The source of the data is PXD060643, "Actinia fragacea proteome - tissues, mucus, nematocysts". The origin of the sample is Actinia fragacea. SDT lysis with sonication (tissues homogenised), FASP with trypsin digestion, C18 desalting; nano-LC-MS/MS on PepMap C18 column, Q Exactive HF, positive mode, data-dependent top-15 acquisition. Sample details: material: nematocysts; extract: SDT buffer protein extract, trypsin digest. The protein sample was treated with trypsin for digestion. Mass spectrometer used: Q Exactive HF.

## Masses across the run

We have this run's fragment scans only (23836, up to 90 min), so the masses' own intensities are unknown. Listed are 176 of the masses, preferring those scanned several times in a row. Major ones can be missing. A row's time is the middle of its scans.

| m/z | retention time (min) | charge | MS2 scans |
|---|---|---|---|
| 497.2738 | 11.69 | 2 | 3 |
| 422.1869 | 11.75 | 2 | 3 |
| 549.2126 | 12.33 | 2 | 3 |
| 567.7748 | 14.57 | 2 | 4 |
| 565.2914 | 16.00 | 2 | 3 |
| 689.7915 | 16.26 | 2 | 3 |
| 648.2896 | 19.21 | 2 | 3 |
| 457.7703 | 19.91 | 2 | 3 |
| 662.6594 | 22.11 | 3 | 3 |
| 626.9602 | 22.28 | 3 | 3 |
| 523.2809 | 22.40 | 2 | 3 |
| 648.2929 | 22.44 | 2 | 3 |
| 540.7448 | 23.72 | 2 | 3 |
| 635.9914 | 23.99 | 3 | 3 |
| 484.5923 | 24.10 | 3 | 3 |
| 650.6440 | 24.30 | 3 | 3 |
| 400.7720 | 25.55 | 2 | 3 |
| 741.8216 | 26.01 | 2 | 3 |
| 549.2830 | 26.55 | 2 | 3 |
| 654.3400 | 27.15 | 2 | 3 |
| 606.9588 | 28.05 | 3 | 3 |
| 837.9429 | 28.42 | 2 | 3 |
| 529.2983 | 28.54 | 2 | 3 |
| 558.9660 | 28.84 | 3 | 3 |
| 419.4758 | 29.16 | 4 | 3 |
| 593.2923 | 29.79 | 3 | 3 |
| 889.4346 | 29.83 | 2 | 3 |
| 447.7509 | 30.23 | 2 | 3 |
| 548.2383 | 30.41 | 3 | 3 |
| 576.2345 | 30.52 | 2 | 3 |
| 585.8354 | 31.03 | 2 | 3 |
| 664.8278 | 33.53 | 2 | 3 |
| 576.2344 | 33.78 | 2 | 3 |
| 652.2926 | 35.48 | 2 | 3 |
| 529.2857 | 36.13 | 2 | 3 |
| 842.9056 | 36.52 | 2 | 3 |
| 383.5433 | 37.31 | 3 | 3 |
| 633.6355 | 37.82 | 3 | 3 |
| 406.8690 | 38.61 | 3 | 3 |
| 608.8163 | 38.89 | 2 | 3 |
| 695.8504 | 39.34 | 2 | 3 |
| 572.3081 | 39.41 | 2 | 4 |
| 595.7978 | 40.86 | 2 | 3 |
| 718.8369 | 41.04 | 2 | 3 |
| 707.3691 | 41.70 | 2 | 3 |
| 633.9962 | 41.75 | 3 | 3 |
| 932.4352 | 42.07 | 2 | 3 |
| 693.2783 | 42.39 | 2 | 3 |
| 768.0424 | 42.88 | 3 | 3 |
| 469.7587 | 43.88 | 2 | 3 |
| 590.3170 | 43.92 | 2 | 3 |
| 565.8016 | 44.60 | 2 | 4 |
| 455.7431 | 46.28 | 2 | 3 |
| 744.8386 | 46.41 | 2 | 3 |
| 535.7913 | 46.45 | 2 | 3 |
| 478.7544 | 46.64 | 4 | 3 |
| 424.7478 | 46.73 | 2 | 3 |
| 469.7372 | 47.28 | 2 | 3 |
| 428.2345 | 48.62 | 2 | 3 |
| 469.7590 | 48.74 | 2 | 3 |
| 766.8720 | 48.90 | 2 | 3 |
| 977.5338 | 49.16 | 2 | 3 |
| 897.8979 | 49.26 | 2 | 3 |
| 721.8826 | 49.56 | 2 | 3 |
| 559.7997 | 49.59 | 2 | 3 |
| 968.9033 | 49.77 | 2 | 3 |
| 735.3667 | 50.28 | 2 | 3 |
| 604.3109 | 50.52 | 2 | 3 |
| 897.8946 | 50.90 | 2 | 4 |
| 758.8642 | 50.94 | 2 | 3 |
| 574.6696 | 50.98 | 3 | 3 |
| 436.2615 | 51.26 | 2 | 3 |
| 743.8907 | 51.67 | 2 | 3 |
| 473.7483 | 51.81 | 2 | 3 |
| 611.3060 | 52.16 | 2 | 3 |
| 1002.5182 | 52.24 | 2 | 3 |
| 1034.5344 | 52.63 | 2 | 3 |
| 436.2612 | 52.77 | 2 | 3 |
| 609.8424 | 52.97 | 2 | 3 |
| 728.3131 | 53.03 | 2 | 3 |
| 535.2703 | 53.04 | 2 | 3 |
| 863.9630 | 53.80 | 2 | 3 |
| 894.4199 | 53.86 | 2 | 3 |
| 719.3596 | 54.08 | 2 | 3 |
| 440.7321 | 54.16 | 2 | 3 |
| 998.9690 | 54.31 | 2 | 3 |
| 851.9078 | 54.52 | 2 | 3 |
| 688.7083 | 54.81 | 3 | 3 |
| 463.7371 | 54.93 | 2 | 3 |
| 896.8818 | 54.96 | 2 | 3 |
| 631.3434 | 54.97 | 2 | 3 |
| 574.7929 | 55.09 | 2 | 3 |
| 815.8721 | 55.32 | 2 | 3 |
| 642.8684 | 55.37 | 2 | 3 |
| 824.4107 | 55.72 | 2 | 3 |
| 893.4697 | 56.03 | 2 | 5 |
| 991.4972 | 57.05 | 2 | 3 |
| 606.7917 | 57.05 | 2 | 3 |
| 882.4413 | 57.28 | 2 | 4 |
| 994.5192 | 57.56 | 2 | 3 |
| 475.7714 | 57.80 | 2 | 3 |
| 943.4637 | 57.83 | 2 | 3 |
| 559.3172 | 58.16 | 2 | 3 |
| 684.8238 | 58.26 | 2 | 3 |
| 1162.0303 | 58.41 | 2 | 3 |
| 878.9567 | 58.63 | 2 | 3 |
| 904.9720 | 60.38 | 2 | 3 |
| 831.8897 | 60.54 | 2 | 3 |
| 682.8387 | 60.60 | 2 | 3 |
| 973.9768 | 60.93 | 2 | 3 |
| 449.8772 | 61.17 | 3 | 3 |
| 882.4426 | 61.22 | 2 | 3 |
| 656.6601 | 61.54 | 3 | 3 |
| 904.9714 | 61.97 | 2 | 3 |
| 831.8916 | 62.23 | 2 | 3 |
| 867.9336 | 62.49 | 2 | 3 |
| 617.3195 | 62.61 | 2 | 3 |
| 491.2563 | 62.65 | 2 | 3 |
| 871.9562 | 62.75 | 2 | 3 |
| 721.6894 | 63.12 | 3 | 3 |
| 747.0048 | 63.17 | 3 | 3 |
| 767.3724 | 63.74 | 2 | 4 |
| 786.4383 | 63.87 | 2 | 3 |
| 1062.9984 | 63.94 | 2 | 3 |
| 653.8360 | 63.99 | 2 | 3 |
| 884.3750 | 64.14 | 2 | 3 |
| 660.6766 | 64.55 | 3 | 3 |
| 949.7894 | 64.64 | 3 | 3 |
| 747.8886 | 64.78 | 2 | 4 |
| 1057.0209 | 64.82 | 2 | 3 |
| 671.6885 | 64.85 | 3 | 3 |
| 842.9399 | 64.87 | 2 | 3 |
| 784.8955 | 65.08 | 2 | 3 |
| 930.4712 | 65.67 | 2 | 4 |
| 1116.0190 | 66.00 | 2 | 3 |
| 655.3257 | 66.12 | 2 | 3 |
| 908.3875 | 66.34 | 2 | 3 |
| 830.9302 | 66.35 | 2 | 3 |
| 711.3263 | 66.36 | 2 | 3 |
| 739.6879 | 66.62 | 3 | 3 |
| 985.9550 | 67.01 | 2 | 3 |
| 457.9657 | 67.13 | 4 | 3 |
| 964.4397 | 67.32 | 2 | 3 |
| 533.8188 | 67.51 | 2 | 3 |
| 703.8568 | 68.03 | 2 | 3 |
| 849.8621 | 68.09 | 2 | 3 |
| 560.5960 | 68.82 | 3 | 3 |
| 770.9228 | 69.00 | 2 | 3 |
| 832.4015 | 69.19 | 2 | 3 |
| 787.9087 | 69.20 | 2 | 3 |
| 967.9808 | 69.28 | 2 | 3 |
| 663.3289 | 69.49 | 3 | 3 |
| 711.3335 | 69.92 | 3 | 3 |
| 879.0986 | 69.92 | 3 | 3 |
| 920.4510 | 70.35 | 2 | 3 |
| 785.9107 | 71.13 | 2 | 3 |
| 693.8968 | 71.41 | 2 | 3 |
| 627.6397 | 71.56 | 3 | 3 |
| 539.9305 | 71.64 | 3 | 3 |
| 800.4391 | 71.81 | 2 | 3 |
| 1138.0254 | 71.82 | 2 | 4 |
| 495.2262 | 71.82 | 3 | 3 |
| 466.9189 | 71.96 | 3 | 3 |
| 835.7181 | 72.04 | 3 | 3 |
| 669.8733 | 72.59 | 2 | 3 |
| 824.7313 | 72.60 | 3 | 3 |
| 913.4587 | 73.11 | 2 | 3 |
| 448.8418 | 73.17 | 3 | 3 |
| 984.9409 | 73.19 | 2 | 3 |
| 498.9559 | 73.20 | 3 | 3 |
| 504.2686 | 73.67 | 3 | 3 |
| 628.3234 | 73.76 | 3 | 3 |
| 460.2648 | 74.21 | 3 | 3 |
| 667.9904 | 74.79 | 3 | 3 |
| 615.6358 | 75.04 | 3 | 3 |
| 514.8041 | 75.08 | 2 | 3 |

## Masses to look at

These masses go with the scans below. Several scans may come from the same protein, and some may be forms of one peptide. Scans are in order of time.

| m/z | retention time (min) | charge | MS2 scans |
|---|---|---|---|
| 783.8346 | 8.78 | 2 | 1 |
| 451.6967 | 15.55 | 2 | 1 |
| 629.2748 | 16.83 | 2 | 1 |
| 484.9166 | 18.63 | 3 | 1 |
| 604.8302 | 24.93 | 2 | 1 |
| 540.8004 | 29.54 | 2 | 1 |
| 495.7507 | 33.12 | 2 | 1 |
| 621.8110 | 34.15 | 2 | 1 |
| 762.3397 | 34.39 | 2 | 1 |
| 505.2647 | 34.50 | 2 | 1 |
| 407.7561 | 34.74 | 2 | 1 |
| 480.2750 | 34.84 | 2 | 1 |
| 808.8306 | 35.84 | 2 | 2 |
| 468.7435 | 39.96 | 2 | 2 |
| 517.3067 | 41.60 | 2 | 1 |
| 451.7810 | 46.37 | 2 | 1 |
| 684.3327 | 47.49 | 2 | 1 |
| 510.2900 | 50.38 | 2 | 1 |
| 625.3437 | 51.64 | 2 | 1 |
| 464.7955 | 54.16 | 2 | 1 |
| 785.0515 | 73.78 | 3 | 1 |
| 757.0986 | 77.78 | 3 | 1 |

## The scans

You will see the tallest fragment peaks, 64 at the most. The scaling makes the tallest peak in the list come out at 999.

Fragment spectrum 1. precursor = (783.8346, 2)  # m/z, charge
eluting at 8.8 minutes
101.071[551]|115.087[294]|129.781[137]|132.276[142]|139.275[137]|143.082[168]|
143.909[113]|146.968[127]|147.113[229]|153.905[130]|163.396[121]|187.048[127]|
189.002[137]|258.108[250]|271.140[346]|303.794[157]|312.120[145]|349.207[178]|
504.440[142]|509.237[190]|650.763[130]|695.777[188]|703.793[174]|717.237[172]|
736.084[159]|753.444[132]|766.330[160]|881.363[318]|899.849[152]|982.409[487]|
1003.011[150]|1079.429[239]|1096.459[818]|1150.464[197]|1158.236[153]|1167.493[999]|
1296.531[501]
Marked peaks: y1 +K at 147.113 | y3 +TT at 349.207 | y4 +C(cam) at 509.237 | y6 +QE at 766.330 | y7 +D at 881.363 | y8 +T at 982.409 | y9 +N at 1096.459 | y10 +A at 1167.493 | y11 +E at 1296.531 | b2 +AA at 143.082 | b3 +Q at 271.140 | y9-17 at 1079.429 | y10-17 at 1150.464 | y12-18^2 at 703.793 | a2 at 115.087 | internal QE at 258.108 | imm Q at 101.071
Proposed sequence: AAQEANTDQEC(cam)TTK
Posterior probability: 0.90

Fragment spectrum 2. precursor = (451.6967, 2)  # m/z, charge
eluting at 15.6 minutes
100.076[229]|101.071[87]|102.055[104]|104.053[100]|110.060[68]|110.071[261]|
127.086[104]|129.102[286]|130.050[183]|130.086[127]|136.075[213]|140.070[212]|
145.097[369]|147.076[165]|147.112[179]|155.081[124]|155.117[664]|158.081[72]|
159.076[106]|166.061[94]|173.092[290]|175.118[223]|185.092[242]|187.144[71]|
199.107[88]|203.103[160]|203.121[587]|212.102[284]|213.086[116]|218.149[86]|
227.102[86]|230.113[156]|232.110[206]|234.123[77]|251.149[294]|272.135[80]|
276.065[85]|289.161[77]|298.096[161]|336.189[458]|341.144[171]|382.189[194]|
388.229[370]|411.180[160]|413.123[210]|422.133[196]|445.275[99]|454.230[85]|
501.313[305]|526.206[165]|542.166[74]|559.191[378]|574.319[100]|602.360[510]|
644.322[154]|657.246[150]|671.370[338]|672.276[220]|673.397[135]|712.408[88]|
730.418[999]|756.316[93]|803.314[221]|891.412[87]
Marked peaks: y1 +Q at 147.076 | y3 +C(cam)D at 422.133 | y4 +H at 559.191 | y5 +I at 672.276 | y6 +M at 803.314 | b6 at 756.316 | y1-17 at 130.050 | y4-17 at 542.166 | a2 at 203.121 | imm Q at 101.071 | imm M at 104.053 | imm H at 110.071
Proposed sequence: VMIHC(cam)DQ
Posterior probability: 0.98

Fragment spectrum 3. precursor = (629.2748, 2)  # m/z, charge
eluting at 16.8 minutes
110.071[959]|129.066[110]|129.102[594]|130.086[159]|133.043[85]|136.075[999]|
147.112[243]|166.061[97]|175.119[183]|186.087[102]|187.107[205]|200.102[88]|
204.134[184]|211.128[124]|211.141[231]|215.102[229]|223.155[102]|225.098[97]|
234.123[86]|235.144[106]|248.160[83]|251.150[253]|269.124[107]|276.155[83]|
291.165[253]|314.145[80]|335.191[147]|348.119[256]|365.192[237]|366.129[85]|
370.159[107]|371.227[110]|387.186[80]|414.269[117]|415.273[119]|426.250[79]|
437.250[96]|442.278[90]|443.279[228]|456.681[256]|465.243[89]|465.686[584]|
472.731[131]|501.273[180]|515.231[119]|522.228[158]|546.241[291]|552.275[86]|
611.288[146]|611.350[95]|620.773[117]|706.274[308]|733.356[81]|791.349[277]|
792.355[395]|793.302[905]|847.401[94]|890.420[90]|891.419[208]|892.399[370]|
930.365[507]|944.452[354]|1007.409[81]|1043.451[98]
Marked peaks: y1 +R at 175.119 | y4 +PNC(cam) at 546.241 | y5 +C(cam) at 706.274 | y6 +S at 793.302 | y7 +H at 930.365 | y7^2 at 465.686 | y8 +L at 1043.451 | y8^2 at 522.228 | b2 +DV at 215.102 | b4 +LH at 465.243 | b5 +S at 552.275 | y7-18^2 at 456.681 | b7-18 at 791.349 | a2 at 187.107 | a4 at 437.250 | imm H at 110.071 | imm C(cam) at 133.043
Proposed sequence: DVLHSC(cam)PNC(cam)R
Posterior probability: 0.99

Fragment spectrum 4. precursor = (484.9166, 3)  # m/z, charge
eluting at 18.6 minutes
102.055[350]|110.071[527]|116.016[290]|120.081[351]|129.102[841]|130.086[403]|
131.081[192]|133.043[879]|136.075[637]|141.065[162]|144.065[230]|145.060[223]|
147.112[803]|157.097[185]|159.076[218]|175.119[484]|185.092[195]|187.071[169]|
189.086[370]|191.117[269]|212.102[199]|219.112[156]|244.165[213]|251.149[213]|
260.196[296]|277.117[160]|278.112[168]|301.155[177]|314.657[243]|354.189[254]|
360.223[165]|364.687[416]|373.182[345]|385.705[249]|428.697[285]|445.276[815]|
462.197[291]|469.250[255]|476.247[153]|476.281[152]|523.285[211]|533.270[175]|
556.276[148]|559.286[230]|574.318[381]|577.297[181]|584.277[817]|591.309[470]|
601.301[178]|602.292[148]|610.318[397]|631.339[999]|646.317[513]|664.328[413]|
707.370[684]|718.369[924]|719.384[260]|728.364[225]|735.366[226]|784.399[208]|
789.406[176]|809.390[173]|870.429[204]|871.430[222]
Marked peaks: y1 +K at 147.112 | y2 +I at 260.196 | y5 +GGA at 445.276 | y6 +E at 574.318 | y7 +G at 631.339 | y8 +S at 718.369 | y9 +A at 789.406 | b4 at 476.247 | b5 +T at 577.297 | b6 +S at 664.328 | b7 +A at 735.366 | y1-18 at 129.102 | y1-17 at 130.086 | b5-18 at 559.286 | b6-18 at 646.317 | imm E at 102.055 | imm F at 120.081
Proposed sequence: KAFETSASGEGGAIK
Posterior probability: 0.99
Likely co-fragmented peptide: DTRPNC(cam)PSYNVK, charge 3, m/z 484.23; its peaks: y3 at 360.223 | b3 at 373.182 | y4 at 523.285 | b5 at 584.277 | y5 at 610.318 | y6 at 707.370

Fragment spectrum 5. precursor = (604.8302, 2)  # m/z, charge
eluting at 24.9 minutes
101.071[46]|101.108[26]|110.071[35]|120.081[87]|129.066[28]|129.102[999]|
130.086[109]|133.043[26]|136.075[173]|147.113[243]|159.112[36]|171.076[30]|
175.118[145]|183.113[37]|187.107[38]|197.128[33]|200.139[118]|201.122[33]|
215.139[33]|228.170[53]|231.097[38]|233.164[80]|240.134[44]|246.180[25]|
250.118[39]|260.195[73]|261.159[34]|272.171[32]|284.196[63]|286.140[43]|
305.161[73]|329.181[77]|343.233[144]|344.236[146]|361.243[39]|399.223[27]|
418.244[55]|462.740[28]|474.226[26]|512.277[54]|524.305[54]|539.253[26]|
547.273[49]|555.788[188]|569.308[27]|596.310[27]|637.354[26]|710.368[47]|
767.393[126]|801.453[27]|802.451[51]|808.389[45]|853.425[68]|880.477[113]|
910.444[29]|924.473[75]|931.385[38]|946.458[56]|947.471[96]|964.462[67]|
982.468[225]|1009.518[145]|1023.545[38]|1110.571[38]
Marked peaks: y1 +K at 147.113 | y2 +I at 260.195 | y3 +T at 361.243 | y4 +Y at 524.305 | y6 +AD at 710.368 | y7 +G at 767.393 | y8 +L at 880.477 | y9 +E at 1009.518 | y10^2 +K at 569.308 | b2 +AK at 200.139 | b3 +E at 329.181 | y1-18 at 129.102 | y1-17 at 130.086 | y3-18 at 343.233 | b2-17 at 183.113 | prec-17^2 at 596.310 | imm K at 101.108 | imm Y at 136.075
Proposed sequence: AKELGADYTIK
Posterior probability: 0.99

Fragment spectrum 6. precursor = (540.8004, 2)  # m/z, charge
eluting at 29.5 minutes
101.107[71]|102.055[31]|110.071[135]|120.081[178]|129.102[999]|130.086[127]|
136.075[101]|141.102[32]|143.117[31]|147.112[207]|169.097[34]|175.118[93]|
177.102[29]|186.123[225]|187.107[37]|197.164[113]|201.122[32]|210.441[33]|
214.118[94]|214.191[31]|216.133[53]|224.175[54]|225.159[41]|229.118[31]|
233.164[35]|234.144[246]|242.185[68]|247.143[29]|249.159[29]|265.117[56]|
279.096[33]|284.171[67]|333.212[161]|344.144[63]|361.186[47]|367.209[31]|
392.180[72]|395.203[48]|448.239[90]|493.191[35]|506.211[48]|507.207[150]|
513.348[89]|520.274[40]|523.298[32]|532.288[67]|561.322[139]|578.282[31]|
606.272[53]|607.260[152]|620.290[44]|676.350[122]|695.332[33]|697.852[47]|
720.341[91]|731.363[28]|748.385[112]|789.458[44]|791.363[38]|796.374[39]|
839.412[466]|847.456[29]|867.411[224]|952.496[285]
Marked peaks: y1 +K at 147.112 | y2 +S at 234.144 | y3 +V at 333.212 | y4 +D at 448.239 | y5 +I at 561.322 | y6 +D at 676.350 | y7 +Y at 839.412 | y8 +L at 952.496 | b2 +KL at 242.185 | b4 +YD at 520.274 | b6 +ID at 748.385 | b7 +V at 847.456 | y1-18 at 129.102 | y1-17 at 130.086 | y2-18 at 216.133 | b2-18 at 224.175 | b2-17 at 225.159 | b6-17 at 731.363 | a1 at 101.107 | a2 at 214.191 | prec-17^2 at 532.288 | internal VS-18 at 169.097 | internal VS at 187.107 | internal DI-28 at 201.122 | internal DI at 229.118 | internal YD at 279.096 | internal DID at 344.144 | internal LYD at 392.180 | internal YDID at 507.207 | imm Y at 136.075
Proposed sequence: KLYDIDVSK
Posterior probability: 0.99

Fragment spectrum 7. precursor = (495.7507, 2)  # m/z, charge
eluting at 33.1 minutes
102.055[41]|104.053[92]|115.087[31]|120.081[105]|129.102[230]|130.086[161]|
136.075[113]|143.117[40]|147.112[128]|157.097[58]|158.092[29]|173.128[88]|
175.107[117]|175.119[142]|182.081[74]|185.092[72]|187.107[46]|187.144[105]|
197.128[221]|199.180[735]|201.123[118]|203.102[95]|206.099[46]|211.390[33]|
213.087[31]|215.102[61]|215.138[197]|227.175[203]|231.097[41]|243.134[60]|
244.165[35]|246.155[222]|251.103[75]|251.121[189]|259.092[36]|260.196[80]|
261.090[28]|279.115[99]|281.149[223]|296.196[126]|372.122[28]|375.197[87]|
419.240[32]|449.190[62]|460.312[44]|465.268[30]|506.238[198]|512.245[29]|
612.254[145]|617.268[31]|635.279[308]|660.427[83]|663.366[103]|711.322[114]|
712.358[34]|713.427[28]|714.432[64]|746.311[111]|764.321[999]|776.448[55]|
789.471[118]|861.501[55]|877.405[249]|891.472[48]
Marked peaks: y1 +R at 175.119 | y2 +A at 246.155 | y3 +E at 375.197 | y4 +M at 506.238 | y5 +E at 635.279 | y6 +E at 764.321 | y7 +L at 877.405 | b2 +LL at 227.175 | y1-17 at 158.092 | y5-18 at 617.268 | y6-18 at 746.311 | a2 at 199.180 | internal LE-28 at 215.138 | internal EE-28 at 231.097 | internal LE at 243.134 | internal EE at 259.092 | internal EM at 261.090 | imm E at 102.055 | imm M at 104.053
Proposed sequence: LLEEMEAR
Posterior probability: 0.99

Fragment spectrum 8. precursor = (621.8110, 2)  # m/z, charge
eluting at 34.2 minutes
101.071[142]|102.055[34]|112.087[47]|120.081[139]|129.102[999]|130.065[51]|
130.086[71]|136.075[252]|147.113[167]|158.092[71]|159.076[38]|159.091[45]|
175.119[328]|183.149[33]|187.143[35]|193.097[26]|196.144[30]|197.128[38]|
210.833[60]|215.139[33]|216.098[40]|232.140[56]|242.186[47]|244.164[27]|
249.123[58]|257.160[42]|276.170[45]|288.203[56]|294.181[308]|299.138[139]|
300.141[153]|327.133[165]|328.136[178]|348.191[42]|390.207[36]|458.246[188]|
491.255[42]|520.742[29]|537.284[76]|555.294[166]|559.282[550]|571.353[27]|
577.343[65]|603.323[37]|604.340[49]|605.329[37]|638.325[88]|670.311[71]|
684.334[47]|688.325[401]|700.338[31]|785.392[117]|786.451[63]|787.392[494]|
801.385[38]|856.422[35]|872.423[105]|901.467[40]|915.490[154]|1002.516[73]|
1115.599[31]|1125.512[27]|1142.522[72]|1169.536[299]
Marked peaks: y1 +R at 175.119 | y5 at 559.282 | y6 +E at 688.325 | y7 +V at 787.392 | y8 +K at 915.490 | y8^2 at 458.246 | b5 at 555.294 | b6 +E at 684.334 | y1-17 at 158.092 | y6-18 at 670.311 | b5-18 at 537.284 | imm E at 102.055 | imm R-17 at 112.087
Proposed sequence: C(pyrocam)AIKVEPSAER
Posterior probability: 0.70

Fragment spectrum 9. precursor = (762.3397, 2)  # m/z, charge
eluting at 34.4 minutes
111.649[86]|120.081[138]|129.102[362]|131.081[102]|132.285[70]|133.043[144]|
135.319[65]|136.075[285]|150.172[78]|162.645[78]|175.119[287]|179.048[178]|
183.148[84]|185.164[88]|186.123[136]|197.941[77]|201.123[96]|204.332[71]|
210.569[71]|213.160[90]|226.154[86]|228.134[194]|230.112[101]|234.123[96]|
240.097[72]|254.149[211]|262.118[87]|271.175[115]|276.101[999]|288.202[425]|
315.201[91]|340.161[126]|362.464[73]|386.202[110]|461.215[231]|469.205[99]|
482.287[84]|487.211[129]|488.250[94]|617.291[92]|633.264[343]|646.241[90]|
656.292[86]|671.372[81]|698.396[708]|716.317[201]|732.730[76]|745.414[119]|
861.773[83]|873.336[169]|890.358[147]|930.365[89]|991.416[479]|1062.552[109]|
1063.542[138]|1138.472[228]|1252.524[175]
Marked peaks: none
Proposed sequence: no confident match

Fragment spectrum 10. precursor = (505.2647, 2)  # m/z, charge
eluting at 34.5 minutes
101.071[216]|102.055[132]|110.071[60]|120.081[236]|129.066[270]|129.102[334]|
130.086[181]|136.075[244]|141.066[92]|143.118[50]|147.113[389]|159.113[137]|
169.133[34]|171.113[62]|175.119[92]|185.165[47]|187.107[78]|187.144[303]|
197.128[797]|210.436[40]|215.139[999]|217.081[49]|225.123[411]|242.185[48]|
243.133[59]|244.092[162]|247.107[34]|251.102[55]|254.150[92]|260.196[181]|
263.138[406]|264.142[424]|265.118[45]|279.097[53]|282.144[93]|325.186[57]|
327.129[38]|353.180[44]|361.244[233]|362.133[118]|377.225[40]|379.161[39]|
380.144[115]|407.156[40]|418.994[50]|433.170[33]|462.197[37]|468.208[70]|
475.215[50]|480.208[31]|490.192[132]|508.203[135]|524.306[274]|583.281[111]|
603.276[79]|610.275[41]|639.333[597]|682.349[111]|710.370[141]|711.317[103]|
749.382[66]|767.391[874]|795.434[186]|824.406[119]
Compared with scan 5, the neutral mass is about 199.13 Da lighter. Recurring here: scan 5's y1, y2, y3, y4, y6 and y7.
Marked peaks: y1 +K at 147.113 | y2 +I at 260.196 | y3 +T at 361.244 | y4 +Y at 524.306 | y5 +D at 639.333 | y6 +A at 710.370 | y7 +G at 767.391 | b2 +EL at 243.133 | y1-18 at 129.102 | y1-17 at 130.086 | y2-18 at 242.185 | y7-18 at 749.382 | b2-18 at 225.123 | b3-18 at 282.144 | b4-18 at 353.180 | b5-18 at 468.208 | a1 at 102.055 | a2 at 215.139 | internal GA-28 at 101.071 | internal GA at 129.066 | internal LG-28 at 143.118 | internal LG at 171.113 | internal GAD at 244.092 | internal YT-18 at 247.107 | internal DY-28 at 251.102 | internal YT at 265.118 | internal DY at 279.097 | internal DYT-18 at 362.133 | internal DYT at 380.144 | internal GADY at 407.156 | imm Y at 136.075
Proposed sequence: ELGADYTIK
Posterior probability: 0.99

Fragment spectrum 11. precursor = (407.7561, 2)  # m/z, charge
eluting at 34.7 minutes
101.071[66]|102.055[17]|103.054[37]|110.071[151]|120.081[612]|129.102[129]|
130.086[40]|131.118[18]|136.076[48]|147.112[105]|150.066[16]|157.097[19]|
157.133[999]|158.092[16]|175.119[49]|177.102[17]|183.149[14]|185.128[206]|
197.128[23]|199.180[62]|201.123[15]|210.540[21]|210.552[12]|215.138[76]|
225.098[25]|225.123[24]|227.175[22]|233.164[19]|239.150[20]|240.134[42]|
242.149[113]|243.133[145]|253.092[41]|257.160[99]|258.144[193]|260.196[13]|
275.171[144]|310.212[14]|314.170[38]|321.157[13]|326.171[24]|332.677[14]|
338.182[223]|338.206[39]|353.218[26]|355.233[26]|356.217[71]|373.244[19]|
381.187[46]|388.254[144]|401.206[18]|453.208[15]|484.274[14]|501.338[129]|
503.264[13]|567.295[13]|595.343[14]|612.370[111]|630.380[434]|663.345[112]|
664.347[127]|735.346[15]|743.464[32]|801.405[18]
Marked peaks: y1 +K at 147.112 | y2 +Q at 275.171 | y3 +L at 388.254 | y4 +L at 501.338 | y5 +E at 630.380 | y6 +I at 743.464 | b2 +AI at 185.128 | b3 +E at 314.170 | y1-18 at 129.102 | y1-17 at 130.086 | y2-18 at 257.160 | y2-17 at 258.144 | y5-18 at 612.370 | a2 at 157.133 | internal LL-28 at 199.180 | internal IE-28 at 215.138 | internal IE-18 at 225.123 | internal LL at 227.175 | internal LQ at 242.149 | internal IE at 243.133 | internal IEL-18 at 338.206 | internal LLQ at 355.233 | internal IEL at 356.217 | internal ELLQ at 484.274 | imm Q at 101.071 | imm E at 102.055
Proposed sequence: AIELLQK
Posterior probability: 0.80
Other possibilities: ALEILQK (confidence 0.15)

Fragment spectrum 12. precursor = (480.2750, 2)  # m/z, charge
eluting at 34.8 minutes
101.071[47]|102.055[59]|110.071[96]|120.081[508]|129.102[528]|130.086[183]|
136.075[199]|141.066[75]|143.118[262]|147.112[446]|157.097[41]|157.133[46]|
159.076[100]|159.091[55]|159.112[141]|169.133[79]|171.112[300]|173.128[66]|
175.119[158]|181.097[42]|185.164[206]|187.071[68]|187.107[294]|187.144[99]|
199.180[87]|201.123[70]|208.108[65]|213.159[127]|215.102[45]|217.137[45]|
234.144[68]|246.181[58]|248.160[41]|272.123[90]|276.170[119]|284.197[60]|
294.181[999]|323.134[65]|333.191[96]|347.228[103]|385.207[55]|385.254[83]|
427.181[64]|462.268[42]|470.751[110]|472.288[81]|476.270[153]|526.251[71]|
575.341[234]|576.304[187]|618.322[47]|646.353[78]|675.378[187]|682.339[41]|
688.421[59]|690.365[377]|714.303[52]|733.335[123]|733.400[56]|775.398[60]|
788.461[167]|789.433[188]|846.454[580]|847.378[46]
Marked peaks: y1 +K at 147.112 | y2 +V at 246.181 | y3 +T at 347.228 | y4 +E at 476.270 | y5 +V at 575.341 | y6 +D at 690.365 | y7 +V at 789.433 | y8 +G at 846.454 | b2 +LG at 171.112 | b4 +VD at 385.207 | y1-18 at 129.102 | y1-17 at 130.086 | a2 at 143.118 | internal GVD at 272.123 | imm E at 102.055
Proposed sequence: LGVDVETVK
Posterior probability: 0.99

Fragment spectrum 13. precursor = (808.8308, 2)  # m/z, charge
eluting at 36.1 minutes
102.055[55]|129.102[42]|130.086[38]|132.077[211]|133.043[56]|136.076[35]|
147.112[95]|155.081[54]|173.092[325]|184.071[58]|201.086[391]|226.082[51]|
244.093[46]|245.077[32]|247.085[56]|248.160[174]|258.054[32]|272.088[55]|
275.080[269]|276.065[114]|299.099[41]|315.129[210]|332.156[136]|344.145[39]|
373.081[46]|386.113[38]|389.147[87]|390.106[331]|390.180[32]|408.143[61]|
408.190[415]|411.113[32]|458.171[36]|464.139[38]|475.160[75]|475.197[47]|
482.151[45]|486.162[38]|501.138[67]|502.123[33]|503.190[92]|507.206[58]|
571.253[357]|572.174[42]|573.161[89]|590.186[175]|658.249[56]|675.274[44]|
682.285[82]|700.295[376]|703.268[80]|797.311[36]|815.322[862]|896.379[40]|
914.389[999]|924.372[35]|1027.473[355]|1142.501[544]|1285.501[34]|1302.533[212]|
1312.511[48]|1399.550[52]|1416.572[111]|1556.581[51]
Marked peaks: none
Proposed sequence: no peptide assigned

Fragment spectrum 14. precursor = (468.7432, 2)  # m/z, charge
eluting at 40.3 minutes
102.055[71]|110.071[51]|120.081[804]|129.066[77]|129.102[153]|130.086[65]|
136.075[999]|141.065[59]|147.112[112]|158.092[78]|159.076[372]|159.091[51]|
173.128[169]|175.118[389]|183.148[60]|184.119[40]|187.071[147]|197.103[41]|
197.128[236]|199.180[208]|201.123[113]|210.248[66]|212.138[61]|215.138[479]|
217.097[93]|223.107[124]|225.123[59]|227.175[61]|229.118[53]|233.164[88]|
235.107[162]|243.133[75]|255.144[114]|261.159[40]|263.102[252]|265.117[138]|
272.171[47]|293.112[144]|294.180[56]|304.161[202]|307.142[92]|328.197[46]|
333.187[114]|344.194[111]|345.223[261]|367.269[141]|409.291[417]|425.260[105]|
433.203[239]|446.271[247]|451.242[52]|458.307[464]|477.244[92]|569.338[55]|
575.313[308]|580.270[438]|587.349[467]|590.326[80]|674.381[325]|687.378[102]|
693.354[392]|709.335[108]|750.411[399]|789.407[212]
Marked peaks: y1 +R at 175.118 | y3 +AS at 333.187 | y4 +L at 446.271 | y5 +E at 575.313 | y6 +V at 674.381 | y7 +D at 789.407 | b2 +FD at 263.102 | y1-17 at 158.092 | a2 at 235.107 | imm E at 102.055 | imm F at 120.081
Proposed sequence: FDVELASR
Posterior probability: 0.95
Likely co-fragmented peptide: DAYEIGIR, charge 2, m/z 468.74; its peaks: b2 at 187.071 | y3 at 345.223 | y4 at 458.307 | y5 at 587.349 | y6 at 750.411

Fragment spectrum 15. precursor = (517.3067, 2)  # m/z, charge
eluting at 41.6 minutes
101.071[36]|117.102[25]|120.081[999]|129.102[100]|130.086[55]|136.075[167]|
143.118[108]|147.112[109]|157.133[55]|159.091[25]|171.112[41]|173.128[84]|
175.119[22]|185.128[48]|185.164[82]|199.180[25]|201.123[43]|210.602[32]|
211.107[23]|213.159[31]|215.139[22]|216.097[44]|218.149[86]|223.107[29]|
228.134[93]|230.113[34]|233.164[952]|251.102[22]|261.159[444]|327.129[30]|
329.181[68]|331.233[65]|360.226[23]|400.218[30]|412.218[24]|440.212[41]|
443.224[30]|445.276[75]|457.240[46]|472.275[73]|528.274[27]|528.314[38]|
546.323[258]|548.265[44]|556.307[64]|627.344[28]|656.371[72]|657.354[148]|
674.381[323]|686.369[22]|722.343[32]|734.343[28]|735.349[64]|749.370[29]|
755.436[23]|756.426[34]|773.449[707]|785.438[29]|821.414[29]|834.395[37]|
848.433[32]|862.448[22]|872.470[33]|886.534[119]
Marked peaks: y1 +K at 147.112 | y6 at 674.381 | y8 +IV at 886.534 | b2 +FI at 261.159 | b3 +V at 360.226 | b7 at 773.449 | y1-18 at 129.102 | y1-17 at 130.086 | y6-18 at 656.371 | y6-17 at 657.354 | y6-17^2 at 329.181 | b4-18 at 457.240 | b5-18 at 556.307 | b7-18 at 755.436 | b7-17 at 756.426 | a2 at 233.164 | internal IV-28 at 185.164 | internal IV at 213.159 | imm F at 120.081
Proposed sequence: FIVDVKANK
Posterior probability: 0.95

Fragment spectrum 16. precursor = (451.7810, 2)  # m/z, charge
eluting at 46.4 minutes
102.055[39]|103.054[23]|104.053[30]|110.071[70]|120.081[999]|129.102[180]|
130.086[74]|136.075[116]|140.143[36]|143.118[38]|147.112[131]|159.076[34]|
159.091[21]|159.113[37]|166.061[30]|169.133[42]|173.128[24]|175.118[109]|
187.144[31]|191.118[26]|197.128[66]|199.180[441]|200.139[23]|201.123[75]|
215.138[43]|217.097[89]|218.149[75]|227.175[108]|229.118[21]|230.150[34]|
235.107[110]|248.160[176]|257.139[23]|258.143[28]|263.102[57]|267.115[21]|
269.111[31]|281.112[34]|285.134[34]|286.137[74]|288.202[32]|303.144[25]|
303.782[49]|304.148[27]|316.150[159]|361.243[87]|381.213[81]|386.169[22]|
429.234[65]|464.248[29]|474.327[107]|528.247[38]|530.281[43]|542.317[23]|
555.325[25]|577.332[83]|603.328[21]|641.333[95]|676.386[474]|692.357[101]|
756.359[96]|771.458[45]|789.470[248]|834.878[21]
Marked peaks: y1 +K at 147.112 | y2 +T at 248.160 | y3 +L at 361.243 | y4 +I at 474.327 | y6 +SD at 676.386 | y7 +L at 789.470 | b2 +IL at 227.175 | b4 +SD at 429.234 | b5 +I at 542.317 | y1-18 at 129.102 | y1-17 at 130.086 | y2-18 at 230.150 | y7-18 at 771.458 | a2 at 199.180 | internal LSD at 316.150
Proposed sequence: ILSDILTK
Posterior probability: 0.99

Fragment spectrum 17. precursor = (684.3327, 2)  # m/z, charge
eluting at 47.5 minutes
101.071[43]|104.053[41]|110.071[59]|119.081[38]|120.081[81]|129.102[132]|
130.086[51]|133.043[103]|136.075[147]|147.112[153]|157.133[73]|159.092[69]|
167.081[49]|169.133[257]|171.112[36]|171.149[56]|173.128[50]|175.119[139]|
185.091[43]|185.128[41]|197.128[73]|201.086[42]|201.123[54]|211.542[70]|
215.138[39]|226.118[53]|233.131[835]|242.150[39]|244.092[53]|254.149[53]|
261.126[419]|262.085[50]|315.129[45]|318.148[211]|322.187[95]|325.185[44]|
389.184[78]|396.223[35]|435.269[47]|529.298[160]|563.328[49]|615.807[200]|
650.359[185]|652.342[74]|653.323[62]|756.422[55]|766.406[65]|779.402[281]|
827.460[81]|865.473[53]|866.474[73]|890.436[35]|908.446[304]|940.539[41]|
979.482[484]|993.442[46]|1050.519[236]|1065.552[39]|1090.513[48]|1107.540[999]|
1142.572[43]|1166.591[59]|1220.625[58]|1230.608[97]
Marked peaks: y1 +R at 175.119 | y2 +F at 322.187 | y3 +L at 435.269 | y4 +Q at 563.328 | y5 +S at 650.359 | y6 +E at 779.402 | y7 +E at 908.446 | y8 +A at 979.482 | y9 +A at 1050.519 | y10 +G at 1107.540 | y11 +L at 1220.625 | b2 +M(ox)L at 261.126 | b3 +G at 318.148 | b4 +A at 389.184 | y7-18 at 890.436 | y10-17 at 1090.513 | b2-64 at 197.128 | b3-64 at 254.149 | b4-64 at 325.185 | b5-64 at 396.223 | a2 at 233.131 | internal LG at 171.112 | internal AE at 201.086 | internal QL at 242.150 | imm Q at 101.071 | imm M at 104.053 | imm F at 120.081
Proposed sequence: M(ox)LGAAEESQLFR
Posterior probability: 0.99

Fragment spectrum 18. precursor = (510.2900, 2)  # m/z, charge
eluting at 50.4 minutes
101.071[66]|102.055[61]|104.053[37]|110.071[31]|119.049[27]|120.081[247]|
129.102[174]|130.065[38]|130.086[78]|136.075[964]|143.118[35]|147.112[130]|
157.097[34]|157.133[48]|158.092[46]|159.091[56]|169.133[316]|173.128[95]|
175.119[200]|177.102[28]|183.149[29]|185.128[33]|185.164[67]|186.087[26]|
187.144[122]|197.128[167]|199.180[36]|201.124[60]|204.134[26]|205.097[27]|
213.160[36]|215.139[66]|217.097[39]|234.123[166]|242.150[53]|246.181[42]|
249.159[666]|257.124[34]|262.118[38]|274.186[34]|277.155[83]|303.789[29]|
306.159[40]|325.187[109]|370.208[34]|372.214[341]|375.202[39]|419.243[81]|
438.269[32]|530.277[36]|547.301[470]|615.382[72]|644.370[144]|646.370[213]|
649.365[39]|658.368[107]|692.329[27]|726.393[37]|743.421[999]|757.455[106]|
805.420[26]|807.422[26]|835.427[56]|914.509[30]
Marked peaks: y1 +R at 175.119 | y2 +M at 306.159 | y3 +I at 419.243 | y4 +Q at 547.301 | y5 +V at 646.370 | y6 +P at 743.421 | y6^2 at 372.214 | b2 +YL at 277.155 | y1-17 at 158.092 | y4-17 at 530.277 | y6-17 at 726.393 | a2 at 249.159 | internal PV-28 at 169.133 | internal PV at 197.128 | internal QI at 242.150 | internal PVQ at 325.187 | internal LPVQ at 438.269 | imm Q at 101.071 | imm M at 104.053 | imm Y at 136.075
Proposed sequence: YLPVQIMR
Posterior probability: 0.99

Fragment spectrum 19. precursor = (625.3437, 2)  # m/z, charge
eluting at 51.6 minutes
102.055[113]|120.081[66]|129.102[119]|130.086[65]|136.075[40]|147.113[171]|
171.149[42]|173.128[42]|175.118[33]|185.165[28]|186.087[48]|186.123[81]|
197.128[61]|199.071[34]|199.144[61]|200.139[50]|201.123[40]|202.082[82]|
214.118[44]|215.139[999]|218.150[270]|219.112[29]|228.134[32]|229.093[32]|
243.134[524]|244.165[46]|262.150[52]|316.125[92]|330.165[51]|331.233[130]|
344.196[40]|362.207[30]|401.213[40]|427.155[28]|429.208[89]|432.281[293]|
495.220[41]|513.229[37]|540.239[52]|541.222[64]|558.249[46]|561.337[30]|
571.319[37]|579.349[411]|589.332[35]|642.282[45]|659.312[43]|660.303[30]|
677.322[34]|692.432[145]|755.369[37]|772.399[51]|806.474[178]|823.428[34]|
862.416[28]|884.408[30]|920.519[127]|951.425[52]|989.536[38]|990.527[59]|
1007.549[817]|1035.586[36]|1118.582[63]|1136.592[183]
Marked peaks: y1 +K at 147.113 | y2 +A at 218.150 | y3 +I at 331.233 | y4 +T at 432.281 | y5 +F at 579.349 | y6 +I at 692.432 | y7 +N at 806.474 | y8 +N at 920.519 | y9 +S at 1007.549 | y10 +E at 1136.592 | b2 +LE at 243.134 | b3 +S at 330.165 | b5 +NN at 558.249 | y1-18 at 129.102 | y1-17 at 130.086 | y2-18 at 200.139 | y2-17 at 201.123 | y5-18 at 561.337 | y9-18 at 989.536 | y9-17 at 990.527 | y10-18 at 1118.582 | b5-18 at 540.239 | b5-17 at 541.222 | a2 at 215.139 | internal SN at 202.082 | internal NI at 228.134 | internal NN at 229.093 | internal SNN at 316.125 | internal IFT-18 at 344.196 | internal IFT at 362.207 | internal SNNI at 429.208 | imm E at 102.055 | imm F at 120.081
Proposed sequence: LESNNIFTIAK
Posterior probability: 0.99

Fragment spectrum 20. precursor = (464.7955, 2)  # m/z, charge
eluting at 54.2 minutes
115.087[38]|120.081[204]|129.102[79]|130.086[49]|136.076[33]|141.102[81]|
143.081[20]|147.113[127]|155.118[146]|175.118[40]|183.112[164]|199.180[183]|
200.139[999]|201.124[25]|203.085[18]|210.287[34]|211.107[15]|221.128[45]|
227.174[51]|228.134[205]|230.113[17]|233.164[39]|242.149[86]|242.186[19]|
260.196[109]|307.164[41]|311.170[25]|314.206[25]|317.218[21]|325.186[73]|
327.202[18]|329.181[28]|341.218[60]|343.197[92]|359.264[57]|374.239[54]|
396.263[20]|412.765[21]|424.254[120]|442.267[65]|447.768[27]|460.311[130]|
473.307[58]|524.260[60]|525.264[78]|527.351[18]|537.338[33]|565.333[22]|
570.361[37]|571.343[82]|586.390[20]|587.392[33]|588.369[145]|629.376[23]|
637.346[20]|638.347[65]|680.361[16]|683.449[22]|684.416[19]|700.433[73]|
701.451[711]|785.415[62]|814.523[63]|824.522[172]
Marked peaks: y1 +K at 147.113 | y2 +L at 260.196 | y3 +N at 374.239 | y5 +TL at 588.369 | y6 +I at 701.451 | b2 +NL at 228.134 | b3 +I at 341.218 | b4 +T at 442.267 | y1-18 at 129.102 | y1-17 at 130.086 | y2-18 at 242.186 | y5-18 at 570.361 | y5-17 at 571.343 | y6-18 at 683.449 | b2-17 at 211.107 | b4-18 at 424.254 | b5-18 at 537.338 | a2 at 200.139 | internal LI-28 at 199.180 | internal LI at 227.174 | internal TLN-18 at 311.170 | internal TLN at 329.181
Proposed sequence: NLITLNLK
Posterior probability: 0.99

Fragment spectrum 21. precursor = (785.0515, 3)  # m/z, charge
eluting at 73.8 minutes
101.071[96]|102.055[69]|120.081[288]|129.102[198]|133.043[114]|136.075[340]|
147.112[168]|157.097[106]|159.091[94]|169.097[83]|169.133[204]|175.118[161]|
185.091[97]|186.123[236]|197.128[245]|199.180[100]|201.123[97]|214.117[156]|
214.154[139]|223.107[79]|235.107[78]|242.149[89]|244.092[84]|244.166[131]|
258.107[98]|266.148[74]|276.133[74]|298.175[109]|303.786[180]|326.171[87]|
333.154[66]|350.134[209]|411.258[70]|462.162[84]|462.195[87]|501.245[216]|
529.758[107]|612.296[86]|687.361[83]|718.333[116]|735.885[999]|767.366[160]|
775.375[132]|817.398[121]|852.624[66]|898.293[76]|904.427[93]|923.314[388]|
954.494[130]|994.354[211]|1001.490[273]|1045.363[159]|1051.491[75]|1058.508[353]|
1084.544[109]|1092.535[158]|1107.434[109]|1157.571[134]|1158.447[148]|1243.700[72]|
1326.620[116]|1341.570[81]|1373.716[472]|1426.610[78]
Marked peaks: y1 +K at 147.112 | y6 at 718.333 | y7 +V at 817.398 | y8 +S at 904.427 | y9 +P at 1001.490 | y9^2 at 501.245 | y10 +G at 1058.508 | y10^2 at 529.758 | y11 +V at 1157.571 | b2 +NV at 214.117 | b7 at 767.366 | y1-18 at 129.102 | a2 at 186.123 | imm Q at 101.071 | imm E at 102.055 | imm F at 120.081
Proposed sequence: NVGTFFTTAEQVGPSVEEQANK
Posterior probability: 0.90

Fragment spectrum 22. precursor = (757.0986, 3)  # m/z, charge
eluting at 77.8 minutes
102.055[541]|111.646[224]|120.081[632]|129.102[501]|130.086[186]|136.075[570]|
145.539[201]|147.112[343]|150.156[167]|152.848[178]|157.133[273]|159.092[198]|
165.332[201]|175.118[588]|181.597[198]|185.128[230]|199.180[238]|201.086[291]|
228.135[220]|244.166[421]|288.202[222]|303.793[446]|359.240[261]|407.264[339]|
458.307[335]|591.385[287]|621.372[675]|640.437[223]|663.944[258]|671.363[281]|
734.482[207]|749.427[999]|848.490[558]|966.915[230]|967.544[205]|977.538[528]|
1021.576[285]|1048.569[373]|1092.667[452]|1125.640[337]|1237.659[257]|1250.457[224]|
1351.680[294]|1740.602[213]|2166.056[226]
Marked peaks: y1 +R at 175.118 | y2 +L at 288.202 | y3 +A at 359.240 | y4 +V at 458.307 | y5 +Y at 621.372 | y6 +Q at 749.427 | y7 +V at 848.490 | y8 +E at 977.538 | y9 +A at 1048.569 | y12 +SSE at 1351.680 | b2 +LA at 185.128 | b6 at 591.385 | b11 at 1092.667 | a2 at 157.133 | internal EA at 201.086 | internal VQ at 228.135 | internal PPLV at 407.264 | imm E at 102.055 | imm Y at 136.075
Proposed sequence: LAPPLVTLLSSEAEVQYVALR
Posterior probability: 0.99

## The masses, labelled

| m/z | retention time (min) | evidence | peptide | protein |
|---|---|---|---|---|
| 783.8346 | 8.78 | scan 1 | AAQEANTDQEC(cam)TTK | Steroid 21-hydroxylase (A0A6P8H3J2) |
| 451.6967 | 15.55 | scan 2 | VMIHC(cam)DQ | Sorbitol dehydrogenase (A0A6P8HKA1) |
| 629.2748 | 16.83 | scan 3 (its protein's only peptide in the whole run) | DVLHSC(cam)PNC(cam)R | Cell death-inducing p53-target protein 1 homolog (A0A6P8HUX7) (rests on one peptide) |
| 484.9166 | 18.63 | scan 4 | KAFETSASGEGGAIK | Sorbitol dehydrogenase (A0A6P8HKA1) |
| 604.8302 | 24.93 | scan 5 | AKELGADYTIK | Sorbitol dehydrogenase (A0A6P8HKA1) |
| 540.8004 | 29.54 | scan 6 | KLYDIDVSK | 60S ribosomal protein L23a-like (A0A6P8H086) |
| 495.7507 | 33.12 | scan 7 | LLEEMEAR | Protein lin-7 homolog (A0A6P8HQ15) |
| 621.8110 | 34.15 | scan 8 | C(pyrocam)AIKVEPSAER (uncertain) | AP complex subunit beta (A0A6P8HJ22), if the peptide is right |
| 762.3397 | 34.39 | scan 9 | unassigned | - |
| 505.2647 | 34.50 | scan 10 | ELGADYTIK | Sorbitol dehydrogenase (A0A6P8HKA1) |
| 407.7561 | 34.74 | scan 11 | AIELLQK (I or L uncertain) | Protein lin-7 homolog (A0A6P8HQ15) |
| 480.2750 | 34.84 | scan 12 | LGVDVETVK | COMM domain-containing protein 2-like (A0A6P8J678) |
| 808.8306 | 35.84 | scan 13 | unassigned | - |
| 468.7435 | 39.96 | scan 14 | FDVELASR | COMM domain-containing protein 2-like (A0A6P8J678) |
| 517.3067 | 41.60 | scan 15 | FIVDVKANK | 60S ribosomal protein L23a-like (A0A6P8H086) |
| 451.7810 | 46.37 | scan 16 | ILSDILTK | Band 7 protein AGAP004871-like (A0A6P8ITX9) |
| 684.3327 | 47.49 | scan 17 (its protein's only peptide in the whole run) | M(ox)LGAAEESQLFR | Probable caffeoyl-CoA O-methyltransferase 1 (A0A6P8H3R2) (rests on one peptide) |
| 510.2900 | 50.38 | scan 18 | YLPVQIMR | Steroid 21-hydroxylase (A0A6P8H3J2) |
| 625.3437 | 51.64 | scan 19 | LESNNIFTIAK | AP complex subunit beta (A0A6P8HJ22) |
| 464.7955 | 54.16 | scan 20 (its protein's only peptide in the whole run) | NLITLNLK | Leucine-rich repeat-containing G-protein coupled receptor 5-like (A0A6P8IZ84) (rests on one peptide) |
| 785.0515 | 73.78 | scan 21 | NVGTFFTTAEQVGPSVEEQANK | Delta-1-pyrroline-5-carboxylate synthase (A0A6P8IVM3) |
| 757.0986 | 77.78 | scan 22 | LAPPLVTLLSSEAEVQYVALR | AP complex subunit beta (A0A6P8HJ22) |

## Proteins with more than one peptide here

- Scans 1 and 18: 2 peptides of Steroid 21-hydroxylase (LOC116287483, A0A6P8H3J2, Actinia tenebrosa). These scans cover residues 226-233 and 273-286 of its 499 residues.
- Scans 2, 4, 5 and 10: 4 peptides of Sorbitol dehydrogenase (LOC116290256, A0A6P8HKA1, Actinia tenebrosa). These scans cover residues 210-220 and 330-351 of its 351 residues.
- Scans 6 and 15: 2 peptides of 60S ribosomal protein L23a-like (LOC116287309, A0A6P8H086, Actinia tenebrosa). These scans cover residues 99-107 and 116-124 of its 157 residues.
- Scans 7 and 11: 2 peptides of Protein lin-7 homolog (LOC116293840, A0A6P8HQ15, Actinia tenebrosa). These scans cover residues 49-55 and 209-216 of its 226 residues.
- Scans 12 and 14: 2 peptides of COMM domain-containing protein 2-like (LOC116307345, A0A6P8J678, Actinia tenebrosa). These scans cover residues 52-60 and 132-139 of its 200 residues.
- Scans 19 and 22: 2 peptides of AP complex subunit beta (LOC116292641, A0A6P8HJ22, Actinia tenebrosa). These scans cover residues 285-305 and 870-880 of its 939 residues. Scan 8 may belong here too.